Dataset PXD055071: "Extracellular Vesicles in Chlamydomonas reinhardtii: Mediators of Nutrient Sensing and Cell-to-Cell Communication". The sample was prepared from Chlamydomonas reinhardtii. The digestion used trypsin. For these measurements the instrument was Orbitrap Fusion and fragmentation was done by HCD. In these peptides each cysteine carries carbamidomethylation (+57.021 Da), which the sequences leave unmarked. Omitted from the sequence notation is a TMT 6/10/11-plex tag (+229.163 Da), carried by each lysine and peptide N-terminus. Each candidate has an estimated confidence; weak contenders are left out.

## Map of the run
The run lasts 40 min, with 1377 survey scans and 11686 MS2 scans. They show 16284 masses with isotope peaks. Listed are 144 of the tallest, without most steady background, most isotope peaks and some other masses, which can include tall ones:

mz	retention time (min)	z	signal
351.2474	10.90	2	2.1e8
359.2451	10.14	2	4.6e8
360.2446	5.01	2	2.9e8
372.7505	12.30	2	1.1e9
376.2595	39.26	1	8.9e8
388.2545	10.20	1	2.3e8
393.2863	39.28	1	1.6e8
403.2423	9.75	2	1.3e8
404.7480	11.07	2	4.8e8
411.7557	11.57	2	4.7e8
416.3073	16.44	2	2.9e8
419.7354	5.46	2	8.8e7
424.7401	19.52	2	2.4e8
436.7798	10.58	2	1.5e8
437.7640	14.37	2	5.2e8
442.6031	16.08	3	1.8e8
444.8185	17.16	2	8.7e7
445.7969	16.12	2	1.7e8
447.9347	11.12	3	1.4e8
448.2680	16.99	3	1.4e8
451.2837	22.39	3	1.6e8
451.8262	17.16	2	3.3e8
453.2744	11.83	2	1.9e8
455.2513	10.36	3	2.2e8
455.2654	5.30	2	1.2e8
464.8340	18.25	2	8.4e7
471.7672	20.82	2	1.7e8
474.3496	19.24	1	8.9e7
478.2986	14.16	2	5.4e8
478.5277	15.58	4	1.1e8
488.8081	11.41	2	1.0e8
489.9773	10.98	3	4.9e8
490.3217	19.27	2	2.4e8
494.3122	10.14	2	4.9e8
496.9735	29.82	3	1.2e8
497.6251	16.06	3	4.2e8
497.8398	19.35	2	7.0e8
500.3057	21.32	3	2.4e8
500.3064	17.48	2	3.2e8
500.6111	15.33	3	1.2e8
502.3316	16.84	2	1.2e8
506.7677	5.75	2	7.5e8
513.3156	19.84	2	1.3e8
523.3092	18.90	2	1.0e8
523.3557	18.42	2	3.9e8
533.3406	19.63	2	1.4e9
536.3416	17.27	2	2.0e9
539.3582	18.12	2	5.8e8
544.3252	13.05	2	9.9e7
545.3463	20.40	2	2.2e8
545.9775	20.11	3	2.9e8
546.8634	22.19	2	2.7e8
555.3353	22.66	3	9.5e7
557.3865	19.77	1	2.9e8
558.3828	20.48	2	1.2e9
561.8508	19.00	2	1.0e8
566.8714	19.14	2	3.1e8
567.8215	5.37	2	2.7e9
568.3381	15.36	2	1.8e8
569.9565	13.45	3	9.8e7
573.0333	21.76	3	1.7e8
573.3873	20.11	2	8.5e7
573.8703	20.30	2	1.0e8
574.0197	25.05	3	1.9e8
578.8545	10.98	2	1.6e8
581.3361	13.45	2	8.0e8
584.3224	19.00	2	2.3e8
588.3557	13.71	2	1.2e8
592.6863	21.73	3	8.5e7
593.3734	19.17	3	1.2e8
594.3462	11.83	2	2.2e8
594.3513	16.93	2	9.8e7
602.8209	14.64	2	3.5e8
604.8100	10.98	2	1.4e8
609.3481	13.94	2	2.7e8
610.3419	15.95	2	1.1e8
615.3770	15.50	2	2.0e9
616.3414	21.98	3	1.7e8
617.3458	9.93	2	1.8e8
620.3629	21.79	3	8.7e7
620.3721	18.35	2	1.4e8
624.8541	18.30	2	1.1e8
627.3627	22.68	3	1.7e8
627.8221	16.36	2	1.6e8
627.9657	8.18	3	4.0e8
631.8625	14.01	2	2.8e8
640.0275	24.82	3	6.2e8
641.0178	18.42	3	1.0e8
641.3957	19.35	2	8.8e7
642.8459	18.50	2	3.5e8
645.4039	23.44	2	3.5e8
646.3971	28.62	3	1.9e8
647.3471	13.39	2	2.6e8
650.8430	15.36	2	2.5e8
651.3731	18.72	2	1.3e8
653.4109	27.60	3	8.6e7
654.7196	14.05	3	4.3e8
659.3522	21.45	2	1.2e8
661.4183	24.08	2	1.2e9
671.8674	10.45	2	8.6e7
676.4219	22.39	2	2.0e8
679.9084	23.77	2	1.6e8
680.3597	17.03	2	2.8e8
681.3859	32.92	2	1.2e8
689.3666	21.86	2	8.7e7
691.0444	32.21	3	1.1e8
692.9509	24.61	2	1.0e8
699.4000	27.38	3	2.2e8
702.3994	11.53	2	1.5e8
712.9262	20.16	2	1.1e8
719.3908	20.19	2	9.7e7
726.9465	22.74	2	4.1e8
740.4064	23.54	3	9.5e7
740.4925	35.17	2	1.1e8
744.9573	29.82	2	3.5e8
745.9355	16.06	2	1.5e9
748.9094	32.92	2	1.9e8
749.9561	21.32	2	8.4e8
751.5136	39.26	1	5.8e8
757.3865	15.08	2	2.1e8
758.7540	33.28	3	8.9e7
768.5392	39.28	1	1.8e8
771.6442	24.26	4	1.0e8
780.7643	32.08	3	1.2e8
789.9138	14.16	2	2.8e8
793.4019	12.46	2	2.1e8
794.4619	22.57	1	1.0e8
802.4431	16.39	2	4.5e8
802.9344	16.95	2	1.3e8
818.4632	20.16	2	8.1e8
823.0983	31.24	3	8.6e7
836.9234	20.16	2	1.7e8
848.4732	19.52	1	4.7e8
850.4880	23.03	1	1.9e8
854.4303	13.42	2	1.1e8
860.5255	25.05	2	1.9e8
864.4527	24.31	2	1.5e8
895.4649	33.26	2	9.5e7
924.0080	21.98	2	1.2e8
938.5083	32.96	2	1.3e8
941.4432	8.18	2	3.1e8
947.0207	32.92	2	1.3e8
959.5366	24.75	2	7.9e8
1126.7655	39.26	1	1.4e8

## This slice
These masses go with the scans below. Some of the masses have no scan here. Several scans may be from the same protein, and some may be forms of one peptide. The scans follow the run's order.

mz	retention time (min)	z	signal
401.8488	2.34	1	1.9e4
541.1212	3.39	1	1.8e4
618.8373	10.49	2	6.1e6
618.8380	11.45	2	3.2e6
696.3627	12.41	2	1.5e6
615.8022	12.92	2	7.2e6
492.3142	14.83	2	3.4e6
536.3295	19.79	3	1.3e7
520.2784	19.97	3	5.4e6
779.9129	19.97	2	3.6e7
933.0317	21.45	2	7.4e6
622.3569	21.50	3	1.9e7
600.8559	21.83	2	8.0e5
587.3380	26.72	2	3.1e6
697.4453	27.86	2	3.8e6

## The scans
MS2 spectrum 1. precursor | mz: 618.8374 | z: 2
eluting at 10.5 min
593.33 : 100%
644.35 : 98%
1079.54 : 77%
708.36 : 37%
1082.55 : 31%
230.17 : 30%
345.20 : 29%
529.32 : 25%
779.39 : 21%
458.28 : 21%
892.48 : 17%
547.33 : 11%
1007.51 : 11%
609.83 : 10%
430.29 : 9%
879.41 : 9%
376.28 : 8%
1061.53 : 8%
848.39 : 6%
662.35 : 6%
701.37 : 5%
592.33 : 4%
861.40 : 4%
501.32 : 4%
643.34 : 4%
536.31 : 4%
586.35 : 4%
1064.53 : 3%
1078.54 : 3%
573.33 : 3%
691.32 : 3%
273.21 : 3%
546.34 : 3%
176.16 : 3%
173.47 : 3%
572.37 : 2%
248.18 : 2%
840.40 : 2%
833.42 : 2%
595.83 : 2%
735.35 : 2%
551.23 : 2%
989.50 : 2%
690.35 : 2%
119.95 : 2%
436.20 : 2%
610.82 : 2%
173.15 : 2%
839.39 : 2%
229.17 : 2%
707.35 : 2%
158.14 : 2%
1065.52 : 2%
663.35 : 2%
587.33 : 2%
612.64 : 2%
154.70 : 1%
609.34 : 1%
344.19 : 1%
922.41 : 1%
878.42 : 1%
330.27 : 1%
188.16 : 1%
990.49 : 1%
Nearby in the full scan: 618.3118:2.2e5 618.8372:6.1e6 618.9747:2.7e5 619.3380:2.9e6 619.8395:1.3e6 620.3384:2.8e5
Candidate: DLAN(deam)GCK
Chance of being right: 99%
Next best: none
Protein: Large ribosomal subunit protein uL11 (RPL12, P50884)
Peak assignments:
230.17  whole tag
345.20  b1
376.28  y1
430.29  a2
458.28  b2
501.32  a3
529.32  b3
536.31  y2
593.33  y3
609.83  parent-H2O++
644.35  b4
690.35  y4-H2O
701.37  b5
708.36  y4
779.39  y5
861.40  b6
892.48  y6

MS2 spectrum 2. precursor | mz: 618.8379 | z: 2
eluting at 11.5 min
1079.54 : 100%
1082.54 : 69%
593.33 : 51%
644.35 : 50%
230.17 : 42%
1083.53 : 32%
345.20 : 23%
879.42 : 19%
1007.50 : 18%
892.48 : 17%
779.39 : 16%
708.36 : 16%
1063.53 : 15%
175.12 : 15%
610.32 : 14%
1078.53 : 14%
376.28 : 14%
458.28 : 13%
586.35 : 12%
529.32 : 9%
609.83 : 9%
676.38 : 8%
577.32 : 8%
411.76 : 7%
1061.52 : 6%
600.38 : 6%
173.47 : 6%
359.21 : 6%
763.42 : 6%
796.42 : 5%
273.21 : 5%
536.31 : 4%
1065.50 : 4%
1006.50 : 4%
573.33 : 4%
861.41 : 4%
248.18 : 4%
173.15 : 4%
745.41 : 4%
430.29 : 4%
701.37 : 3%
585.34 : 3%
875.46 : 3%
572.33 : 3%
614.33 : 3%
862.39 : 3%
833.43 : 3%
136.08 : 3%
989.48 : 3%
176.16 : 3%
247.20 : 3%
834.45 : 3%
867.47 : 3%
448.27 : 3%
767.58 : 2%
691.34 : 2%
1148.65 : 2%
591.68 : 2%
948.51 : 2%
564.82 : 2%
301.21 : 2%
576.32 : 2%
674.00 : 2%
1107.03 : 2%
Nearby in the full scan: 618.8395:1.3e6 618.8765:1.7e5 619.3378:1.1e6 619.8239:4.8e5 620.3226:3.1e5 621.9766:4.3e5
The same precursor as scan 1. The peaks in common include that scan's b4, b5, y1, y2, y3, y4, y5 and y6.
Candidate: DLAN(deam)GCK
Chance of being right: 99%
Next best: none
Protein: Large ribosomal subunit protein uL11 (RPL12, P50884)
Peak assignments:
230.17  whole tag
345.20  b1
376.28  y1
430.29  a2
458.28  b2
529.32  b3
536.31  y2
593.33  y3
609.83  parent-H2O++
610.32  parent-NH3++
644.35  b4
691.34  y4-NH3
701.37  b5
708.36  y4
779.39  y5
875.46  y6-NH3
892.48  y6

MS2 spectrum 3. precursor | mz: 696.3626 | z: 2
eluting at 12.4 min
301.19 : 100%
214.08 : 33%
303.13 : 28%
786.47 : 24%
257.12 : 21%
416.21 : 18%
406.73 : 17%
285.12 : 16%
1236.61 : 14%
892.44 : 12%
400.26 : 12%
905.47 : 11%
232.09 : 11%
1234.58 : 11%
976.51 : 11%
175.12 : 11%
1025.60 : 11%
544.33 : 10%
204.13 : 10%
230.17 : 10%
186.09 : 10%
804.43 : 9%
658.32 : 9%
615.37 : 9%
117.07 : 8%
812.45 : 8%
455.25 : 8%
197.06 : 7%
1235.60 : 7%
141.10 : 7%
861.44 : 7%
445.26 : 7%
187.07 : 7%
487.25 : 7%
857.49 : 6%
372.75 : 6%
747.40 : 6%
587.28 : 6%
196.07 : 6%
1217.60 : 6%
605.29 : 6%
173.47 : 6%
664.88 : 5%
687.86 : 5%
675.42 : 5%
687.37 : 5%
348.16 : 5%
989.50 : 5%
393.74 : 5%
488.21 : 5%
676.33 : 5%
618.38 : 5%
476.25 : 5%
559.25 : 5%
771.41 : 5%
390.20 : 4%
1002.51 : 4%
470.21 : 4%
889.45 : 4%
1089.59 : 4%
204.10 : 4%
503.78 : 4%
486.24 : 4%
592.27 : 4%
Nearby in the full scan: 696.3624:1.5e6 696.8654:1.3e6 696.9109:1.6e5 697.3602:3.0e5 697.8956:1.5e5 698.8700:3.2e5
Candidate: CLTQEQLDR
Chance of being right: 90%
Next best: none
Protein: CSC1/OSCA1-like cytosolic domain-containing protein (CHLRE_12g533900v5, A0A2K3D4Z7)
Peak assignments:
175.12  y1
230.17  whole tag
390.20  b1
861.44  b5
889.45  y7
989.50  b6
1002.51  y8
1217.60  b8

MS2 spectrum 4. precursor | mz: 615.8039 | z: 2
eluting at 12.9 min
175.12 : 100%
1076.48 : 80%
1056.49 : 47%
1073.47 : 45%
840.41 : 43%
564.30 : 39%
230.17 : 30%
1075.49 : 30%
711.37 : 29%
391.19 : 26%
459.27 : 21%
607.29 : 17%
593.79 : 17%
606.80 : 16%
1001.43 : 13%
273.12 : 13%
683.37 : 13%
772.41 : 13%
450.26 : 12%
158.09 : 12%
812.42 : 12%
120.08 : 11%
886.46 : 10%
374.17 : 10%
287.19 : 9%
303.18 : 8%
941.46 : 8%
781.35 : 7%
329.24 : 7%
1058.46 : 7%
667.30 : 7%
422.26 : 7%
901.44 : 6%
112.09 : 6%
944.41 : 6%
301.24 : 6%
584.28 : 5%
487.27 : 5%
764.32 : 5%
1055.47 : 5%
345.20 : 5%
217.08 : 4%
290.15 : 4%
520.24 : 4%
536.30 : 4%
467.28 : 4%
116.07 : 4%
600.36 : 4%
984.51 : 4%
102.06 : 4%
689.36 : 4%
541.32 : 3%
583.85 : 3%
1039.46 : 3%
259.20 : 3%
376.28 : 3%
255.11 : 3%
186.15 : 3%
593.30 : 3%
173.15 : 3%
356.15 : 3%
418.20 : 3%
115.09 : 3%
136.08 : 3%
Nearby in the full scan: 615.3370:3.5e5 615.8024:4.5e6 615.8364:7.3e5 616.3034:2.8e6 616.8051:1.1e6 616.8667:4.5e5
Candidate: GYNFETDR
Chance of being right: 99%
Next best: none
Protein: Pherophorin domain-containing protein (CHLRE_06g272250v5, A0A2K3DNE7)
Peak assignments:
102.06  imm(E)
112.09  imm(R-NH3)
120.08  imm(F)
136.08  imm(Y)
158.09  y1-NH3
175.12  y1
217.08  internal-TD
230.17  whole tag
259.20  a1
273.12  y2-NH3
287.19  b1
290.15  y2
374.17  y3-NH3
391.19  y3
422.26  a2
450.26  b2
520.24  y4
536.30  a3
564.30  b3
606.80  parent-H2O++
607.29  parent-NH3++
667.30  y5
683.37  a4
711.37  b4
764.32  y6-NH3
781.35  y6
812.42  a5
840.41  b5
941.46  b6
944.41  y7
1039.46  b7-NH3
1056.49  b7

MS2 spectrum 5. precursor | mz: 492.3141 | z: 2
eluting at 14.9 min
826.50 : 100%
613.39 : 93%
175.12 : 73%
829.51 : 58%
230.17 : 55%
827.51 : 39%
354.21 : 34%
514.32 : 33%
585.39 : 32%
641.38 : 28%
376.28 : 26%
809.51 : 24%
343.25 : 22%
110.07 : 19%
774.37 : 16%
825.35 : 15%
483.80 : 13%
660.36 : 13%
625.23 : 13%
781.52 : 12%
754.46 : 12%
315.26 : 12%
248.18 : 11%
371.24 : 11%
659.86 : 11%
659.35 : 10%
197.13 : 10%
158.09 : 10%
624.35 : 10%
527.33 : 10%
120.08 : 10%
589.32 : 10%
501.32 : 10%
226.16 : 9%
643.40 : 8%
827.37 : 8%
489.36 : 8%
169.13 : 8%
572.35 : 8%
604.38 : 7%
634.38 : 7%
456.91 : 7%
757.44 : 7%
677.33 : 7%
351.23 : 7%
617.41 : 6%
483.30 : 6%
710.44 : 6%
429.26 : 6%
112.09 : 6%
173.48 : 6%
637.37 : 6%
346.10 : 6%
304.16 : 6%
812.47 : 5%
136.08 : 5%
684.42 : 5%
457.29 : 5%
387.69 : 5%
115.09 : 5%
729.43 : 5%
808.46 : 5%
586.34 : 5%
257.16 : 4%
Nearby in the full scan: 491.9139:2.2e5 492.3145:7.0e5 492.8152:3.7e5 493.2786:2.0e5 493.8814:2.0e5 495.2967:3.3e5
Candidate: LNGVPVR
Chance of being right: 98%
Next best: none
Protein: Uncharacterized protein (CHLRE_01g011000v5, A8HP90)
Peak assignments:
112.09  imm(R-NH3)
158.09  y1-NH3
175.12  y1
230.17  whole tag
257.16  y2-NH3
315.26  a1
343.25  b1
354.21  y3-NH3
371.24  y3
457.29  b2
483.30  parent-H2O++
483.80  parent-NH3++
514.32  b3
527.33  y5
585.39  a4
613.39  b4
624.35  y6-NH3
641.38  y6
710.44  b5
781.52  a6
809.51  b6

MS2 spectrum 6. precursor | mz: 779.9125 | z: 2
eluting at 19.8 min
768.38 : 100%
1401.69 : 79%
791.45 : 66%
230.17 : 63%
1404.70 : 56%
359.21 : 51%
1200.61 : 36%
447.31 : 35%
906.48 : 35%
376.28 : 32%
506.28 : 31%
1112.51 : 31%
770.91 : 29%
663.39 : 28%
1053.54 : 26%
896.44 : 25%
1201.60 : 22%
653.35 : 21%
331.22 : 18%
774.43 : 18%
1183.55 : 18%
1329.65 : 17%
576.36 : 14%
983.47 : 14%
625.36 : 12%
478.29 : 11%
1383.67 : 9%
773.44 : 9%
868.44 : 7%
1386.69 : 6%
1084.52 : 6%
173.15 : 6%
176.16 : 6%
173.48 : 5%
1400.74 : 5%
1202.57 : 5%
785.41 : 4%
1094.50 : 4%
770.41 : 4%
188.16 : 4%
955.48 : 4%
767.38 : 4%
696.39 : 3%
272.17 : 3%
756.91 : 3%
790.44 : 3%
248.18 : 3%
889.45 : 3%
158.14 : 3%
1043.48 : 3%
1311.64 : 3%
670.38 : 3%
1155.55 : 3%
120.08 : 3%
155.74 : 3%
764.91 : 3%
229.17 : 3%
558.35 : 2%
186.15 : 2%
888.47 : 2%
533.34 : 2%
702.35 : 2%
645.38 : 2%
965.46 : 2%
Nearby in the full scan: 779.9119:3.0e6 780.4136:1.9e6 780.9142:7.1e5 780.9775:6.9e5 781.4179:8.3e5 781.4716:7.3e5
Candidate: EFFDQSEAK
Chance of being right: 99%
Next best: none
Protein: Uncharacterized protein (CHLRE_01g011000v5, A8HP90)
Peak assignments:
120.08  imm(F)
230.17  whole tag
331.22  a1
359.21  b1
376.28  y1
447.31  y2
478.29  a2
506.28  b2
558.35  y3-H2O
576.36  y3
625.36  a3
645.38  y4-H2O
653.35  b3
663.39  y4
768.38  b4
770.91  parent-H2O++
773.44  y5-H2O
774.43  y5-NH3
791.45  y5
868.44  a5
888.47  y6-H2O
889.45  y6-NH3
896.44  b5
906.48  y6
955.48  a6
965.46  b6-H2O
983.47  b6
1053.54  y7
1084.52  a7
1094.50  b7-H2O
1112.51  b7
1155.55  a8
1183.55  b8
1200.61  y8

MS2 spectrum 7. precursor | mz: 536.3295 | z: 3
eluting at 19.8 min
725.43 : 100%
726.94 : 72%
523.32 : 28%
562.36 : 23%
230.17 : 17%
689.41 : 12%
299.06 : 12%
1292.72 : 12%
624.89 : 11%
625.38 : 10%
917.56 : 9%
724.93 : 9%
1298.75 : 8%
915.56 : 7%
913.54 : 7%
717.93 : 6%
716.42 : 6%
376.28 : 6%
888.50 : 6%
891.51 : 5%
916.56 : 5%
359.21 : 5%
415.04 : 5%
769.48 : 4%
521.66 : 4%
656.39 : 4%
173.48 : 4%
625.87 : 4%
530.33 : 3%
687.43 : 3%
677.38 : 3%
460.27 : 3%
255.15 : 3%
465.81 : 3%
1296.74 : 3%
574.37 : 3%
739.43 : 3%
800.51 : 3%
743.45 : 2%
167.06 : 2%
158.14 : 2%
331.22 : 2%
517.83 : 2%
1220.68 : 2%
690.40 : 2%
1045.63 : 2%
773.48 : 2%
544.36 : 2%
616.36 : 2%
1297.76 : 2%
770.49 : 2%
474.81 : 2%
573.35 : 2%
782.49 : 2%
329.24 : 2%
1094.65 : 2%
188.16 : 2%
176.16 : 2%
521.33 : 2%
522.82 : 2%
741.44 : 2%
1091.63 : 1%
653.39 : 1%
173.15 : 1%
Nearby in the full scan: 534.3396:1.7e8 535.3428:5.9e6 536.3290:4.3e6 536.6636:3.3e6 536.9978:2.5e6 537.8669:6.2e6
Candidate: ETLKDWK
Chance of being right: 99%
Next best: none
Protein: Large ribosomal subunit protein uL11 (RPL12, P50884)
Peak assignments:
230.17  whole tag
331.22  a1
359.21  b1
376.28  y1
460.27  b2
465.81  b4++
517.83  y4++
523.32  b5++
530.33  parent-H2O+++
562.36  y2
573.35  b3
574.37  y5++
616.36  b6++
624.89  y6++
677.38  y3
687.43  internal-TLKD
1045.63  b5

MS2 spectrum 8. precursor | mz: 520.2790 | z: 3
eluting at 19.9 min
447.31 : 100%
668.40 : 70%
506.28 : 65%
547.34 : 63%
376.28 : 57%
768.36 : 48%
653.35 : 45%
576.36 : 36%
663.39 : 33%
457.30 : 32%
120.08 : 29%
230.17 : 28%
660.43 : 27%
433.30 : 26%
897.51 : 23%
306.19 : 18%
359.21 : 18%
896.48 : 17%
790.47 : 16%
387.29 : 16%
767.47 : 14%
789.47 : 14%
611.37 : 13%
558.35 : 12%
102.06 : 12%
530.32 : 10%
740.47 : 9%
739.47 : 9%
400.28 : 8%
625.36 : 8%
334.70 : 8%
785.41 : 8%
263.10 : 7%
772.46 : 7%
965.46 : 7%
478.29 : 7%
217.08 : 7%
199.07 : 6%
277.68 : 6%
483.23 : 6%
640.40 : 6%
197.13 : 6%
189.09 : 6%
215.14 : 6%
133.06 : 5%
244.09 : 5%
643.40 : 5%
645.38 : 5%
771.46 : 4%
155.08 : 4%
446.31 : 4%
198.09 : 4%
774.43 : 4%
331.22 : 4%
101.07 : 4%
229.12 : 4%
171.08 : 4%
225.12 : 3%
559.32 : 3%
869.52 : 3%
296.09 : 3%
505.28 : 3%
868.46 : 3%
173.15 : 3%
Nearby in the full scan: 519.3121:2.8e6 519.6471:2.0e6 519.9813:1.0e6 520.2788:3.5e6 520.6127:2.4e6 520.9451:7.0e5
The same neutral mass as scan 6, at another charge and at about the same time. Recurring here: that scan's b1, b2, b3, y1, y2, y3 and y4.
Candidate: EFFDQSEAK
Chance of being right: 99%
Next best: none
Protein: Uncharacterized protein (CHLRE_01g011000v5, A8HP90)
Peak assignments:
101.07  imm(Q)
102.06  imm(E)
120.08  imm(F)
189.09  internal-SE-CO
199.07  internal-SE-H2O
217.08  internal-SE
230.17  whole tag
244.09  internal-DQ
263.10  internal-FD
331.22  a1
359.21  b1
376.28  y1
447.31  y2
478.29  a2
506.28  b2
558.35  y3-H2O
576.36  y3
625.36  a3
645.38  y4-H2O
653.35  b3
663.39  y4
774.43  y5-NH3
965.46  b6-H2O

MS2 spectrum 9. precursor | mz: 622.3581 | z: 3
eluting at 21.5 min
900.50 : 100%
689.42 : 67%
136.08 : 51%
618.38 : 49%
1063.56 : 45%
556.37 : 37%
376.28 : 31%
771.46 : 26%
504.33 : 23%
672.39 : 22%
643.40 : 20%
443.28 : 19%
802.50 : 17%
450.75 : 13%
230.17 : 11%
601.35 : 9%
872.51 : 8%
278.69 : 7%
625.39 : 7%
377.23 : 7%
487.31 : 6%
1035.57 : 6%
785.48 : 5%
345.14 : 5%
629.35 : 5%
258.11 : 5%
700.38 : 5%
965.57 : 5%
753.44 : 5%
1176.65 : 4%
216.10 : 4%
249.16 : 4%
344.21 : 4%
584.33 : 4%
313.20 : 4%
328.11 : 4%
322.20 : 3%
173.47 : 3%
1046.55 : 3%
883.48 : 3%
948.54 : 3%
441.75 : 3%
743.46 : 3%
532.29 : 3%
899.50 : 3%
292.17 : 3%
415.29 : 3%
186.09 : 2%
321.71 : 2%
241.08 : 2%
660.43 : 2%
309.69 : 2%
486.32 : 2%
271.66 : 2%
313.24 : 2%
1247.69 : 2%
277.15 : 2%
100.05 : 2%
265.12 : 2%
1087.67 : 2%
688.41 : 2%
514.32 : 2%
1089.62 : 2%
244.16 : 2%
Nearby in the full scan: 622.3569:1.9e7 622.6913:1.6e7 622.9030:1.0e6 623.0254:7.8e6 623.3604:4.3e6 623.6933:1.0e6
Candidate: NVLSQEYIANQK
Chance of being right: 99%
Next best: none
Protein: Uncharacterized protein (CHLRE_01g011000v5, A8HP90)
Peak assignments:
136.08  imm(Y)
186.09  internal-AN
216.10  internal-SQ
230.17  whole tag
244.16  y2-NH3++
249.16  internal-YI-CO
258.11  internal-QE
277.15  internal-YI
309.69  y3++
344.21  b1
345.14  internal-SQE
376.28  y1
415.29  a2
443.28  b2
486.32  y2-H2O
487.31  y2-NH3
504.33  y2
556.37  b3
601.35  y3-NH3
618.38  y3
625.39  b4-H2O
643.40  b4
672.39  y4-NH3
689.42  y4
743.46  a5
753.44  b5-H2O
771.46  b5
785.48  y5-NH3
802.50  y5
872.51  a6
883.48  b6-NH3
900.50  b6
948.54  y6-NH3
965.57  y6
1035.57  a7
1046.55  b7-NH3
1063.56  b7
1176.65  b8
1247.69  b9

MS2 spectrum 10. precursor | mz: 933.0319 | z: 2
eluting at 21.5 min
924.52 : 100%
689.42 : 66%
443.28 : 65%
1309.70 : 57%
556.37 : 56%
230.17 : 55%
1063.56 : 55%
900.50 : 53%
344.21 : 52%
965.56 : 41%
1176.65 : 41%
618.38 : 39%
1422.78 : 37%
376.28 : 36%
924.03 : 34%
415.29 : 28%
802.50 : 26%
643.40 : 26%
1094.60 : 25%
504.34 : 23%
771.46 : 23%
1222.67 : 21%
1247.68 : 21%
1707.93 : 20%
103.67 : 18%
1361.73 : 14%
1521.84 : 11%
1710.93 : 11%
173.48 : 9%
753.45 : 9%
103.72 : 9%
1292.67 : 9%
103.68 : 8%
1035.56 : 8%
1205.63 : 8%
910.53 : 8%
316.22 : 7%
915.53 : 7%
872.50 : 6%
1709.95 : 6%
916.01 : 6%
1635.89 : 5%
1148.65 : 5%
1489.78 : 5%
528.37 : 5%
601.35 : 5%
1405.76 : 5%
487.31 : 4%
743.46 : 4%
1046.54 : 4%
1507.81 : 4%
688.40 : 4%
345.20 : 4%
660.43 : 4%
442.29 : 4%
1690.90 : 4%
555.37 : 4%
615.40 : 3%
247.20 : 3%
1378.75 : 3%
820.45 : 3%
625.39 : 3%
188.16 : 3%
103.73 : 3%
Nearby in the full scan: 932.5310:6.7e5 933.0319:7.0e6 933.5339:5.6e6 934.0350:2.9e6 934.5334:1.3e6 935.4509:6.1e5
Same neutral mass as scan 9, in a different charge state and at about the same time. The peaks in common include scan 9's b8, b9, y1, y2, y3, y4, y5 and y6.
Candidate: NVLSQEYIANQK
Chance of being right: 99%
Next best: none
Protein: Uncharacterized protein (CHLRE_01g011000v5, A8HP90)
Peak assignments:
230.17  whole tag
316.22  a1
344.21  b1
376.28  y1
415.29  a2
443.28  b2
487.31  y2-NH3
504.34  y2
528.37  a3
556.37  b3
601.35  y3-NH3
615.40  a4
618.38  y3
625.39  b4-H2O
643.40  b4
689.42  y4
743.46  a5
753.45  b5-H2O
771.46  b5
802.50  y5
872.50  a6
900.50  b6
924.03  parent-H2O++
924.52  parent-NH3++
965.56  y6
1035.56  a7
1046.54  b7-NH3
1063.56  b7
1094.60  y7
1148.65  a8
1176.65  b8
1205.63  y8-NH3
1222.67  y8
1247.68  b9
1292.67  y9-NH3
1309.70  y9
1361.73  b10
1405.76  y10-NH3
1422.78  y10
1489.78  b11
1521.84  y11

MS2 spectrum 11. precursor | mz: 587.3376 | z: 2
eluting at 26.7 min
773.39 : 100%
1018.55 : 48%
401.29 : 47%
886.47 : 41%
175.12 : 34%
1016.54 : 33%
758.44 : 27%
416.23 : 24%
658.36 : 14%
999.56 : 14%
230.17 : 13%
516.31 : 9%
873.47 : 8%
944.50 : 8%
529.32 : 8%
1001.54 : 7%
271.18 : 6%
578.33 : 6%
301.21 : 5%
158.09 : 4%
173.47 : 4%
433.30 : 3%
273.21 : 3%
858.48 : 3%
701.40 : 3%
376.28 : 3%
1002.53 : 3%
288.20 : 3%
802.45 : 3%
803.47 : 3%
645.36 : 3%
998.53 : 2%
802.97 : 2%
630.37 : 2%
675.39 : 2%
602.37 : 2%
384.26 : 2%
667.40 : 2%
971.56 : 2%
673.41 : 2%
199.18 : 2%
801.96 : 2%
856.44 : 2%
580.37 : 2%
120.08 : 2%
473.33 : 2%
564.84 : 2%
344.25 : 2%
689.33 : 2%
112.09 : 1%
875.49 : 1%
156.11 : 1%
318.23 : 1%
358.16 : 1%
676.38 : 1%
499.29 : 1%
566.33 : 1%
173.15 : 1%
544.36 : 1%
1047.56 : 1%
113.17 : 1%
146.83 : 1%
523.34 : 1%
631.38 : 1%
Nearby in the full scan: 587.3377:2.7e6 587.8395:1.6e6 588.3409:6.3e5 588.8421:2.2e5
Candidate: ADLEDLIR
Chance of being right: 99%
Next best: none
Protein: CSC1/OSCA1-like cytosolic domain-containing protein (CHLRE_12g533900v5, A0A2K3D4Z7)
Peak assignments:
112.09  imm(R-NH3)
158.09  y1-NH3
175.12  y1
230.17  whole tag
271.18  y2-NH3
273.21  a1
288.20  y2
301.21  b1
358.16  internal-DLE
384.26  y3-NH3
401.29  y3
416.23  b2
499.29  y4-NH3
516.31  y4
529.32  b3
578.33  parent-H2O++
630.37  a4
645.36  y5
658.36  b4
758.44  y6
773.39  b5
856.44  y7-NH3
873.47  y7
886.47  b6
971.56  a7
999.56  b7

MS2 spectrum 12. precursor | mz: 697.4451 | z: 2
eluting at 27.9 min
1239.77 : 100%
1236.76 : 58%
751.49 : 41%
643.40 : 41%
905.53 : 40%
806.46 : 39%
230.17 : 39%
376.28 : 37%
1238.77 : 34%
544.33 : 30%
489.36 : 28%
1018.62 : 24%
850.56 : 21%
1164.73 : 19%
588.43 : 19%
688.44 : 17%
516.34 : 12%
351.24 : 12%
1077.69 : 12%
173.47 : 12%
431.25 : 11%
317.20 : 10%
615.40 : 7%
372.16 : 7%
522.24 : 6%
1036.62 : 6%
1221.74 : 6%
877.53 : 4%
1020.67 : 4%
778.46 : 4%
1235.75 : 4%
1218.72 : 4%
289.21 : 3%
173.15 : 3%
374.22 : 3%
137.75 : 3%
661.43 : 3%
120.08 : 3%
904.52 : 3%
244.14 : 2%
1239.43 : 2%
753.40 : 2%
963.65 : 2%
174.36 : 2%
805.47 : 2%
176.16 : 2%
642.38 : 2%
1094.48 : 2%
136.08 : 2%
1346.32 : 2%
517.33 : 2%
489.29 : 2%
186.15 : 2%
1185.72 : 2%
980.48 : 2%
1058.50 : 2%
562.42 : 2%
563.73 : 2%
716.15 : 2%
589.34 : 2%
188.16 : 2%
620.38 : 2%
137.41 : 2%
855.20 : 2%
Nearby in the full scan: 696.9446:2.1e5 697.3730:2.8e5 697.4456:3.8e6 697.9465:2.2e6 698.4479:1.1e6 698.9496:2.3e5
Candidate: SGGLVYVLK
Chance of being right: 99%
Next best: none
Protein: Uncharacterized protein (CHLRE_02g142206v5, A0A2K3E4D4)
Peak assignments:
136.08  imm(Y)
230.17  whole tag
289.21  a1
317.20  b1
374.22  b2
376.28  y1
431.25  b3
489.36  y2
516.34  a4
544.33  b4
588.43  y3
615.40  a5
643.40  b5
688.44  parent-H2O++
751.49  y4
778.46  a6
806.46  b6
850.56  y5
877.53  a7
905.53  b7
963.65  y6
1018.62  b8
1020.67  y7
1077.69  y8

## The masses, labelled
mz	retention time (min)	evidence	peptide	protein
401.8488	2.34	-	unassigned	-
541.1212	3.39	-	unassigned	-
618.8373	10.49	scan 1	DLAN(deam)GCK	RPL12
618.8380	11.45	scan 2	DLAN(deam)GCK	RPL12
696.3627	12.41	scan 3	CLTQEQLDR	CSC1/OSCA1-like cytosolic domain-containing protein (A0A2K3D4Z7)
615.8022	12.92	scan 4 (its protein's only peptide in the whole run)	GYNFETDR	Pherophorin domain-containing protein (A0A2K3DNE7) (rests on one peptide)
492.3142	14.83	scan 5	LNGVPVR	Uncharacterized protein (A8HP90)
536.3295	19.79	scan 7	ETLKDWK	RPL12
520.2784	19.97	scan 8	EFFDQSEAK	Uncharacterized protein (A8HP90)
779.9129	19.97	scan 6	EFFDQSEAK	Uncharacterized protein (A8HP90)
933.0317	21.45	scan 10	NVLSQEYIANQK	Uncharacterized protein (A8HP90)
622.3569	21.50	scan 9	NVLSQEYIANQK	Uncharacterized protein (A8HP90)
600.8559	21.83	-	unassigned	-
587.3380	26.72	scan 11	ADLEDLIR	CSC1/OSCA1-like cytosolic domain-containing protein (A0A2K3D4Z7)
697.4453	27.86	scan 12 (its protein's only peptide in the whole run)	SGGLVYVLK	Uncharacterized protein (A0A2K3E4D4) (rests on one peptide)

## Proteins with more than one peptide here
- Scans 1, 2 and 7: 2 peptides of Large ribosomal subunit protein uL11 (RPL12, P50884). These scans cover residues 40-46 and 116-122 of its 157 residues.
- Scans 3 and 11: 2 peptides of CSC1/OSCA1-like cytosolic domain-containing protein (CHLRE_12g533900v5, A0A2K3D4Z7). These scans cover residues 306-313 and 650-658 of its 1028 residues.
- Scans 5, 6, 8, 9 and 10: 3 peptides of Uncharacterized protein (CHLRE_01g011000v5, A8HP90). These scans cover residues 118-124, 167-175 and 177-188 of its 223 residues.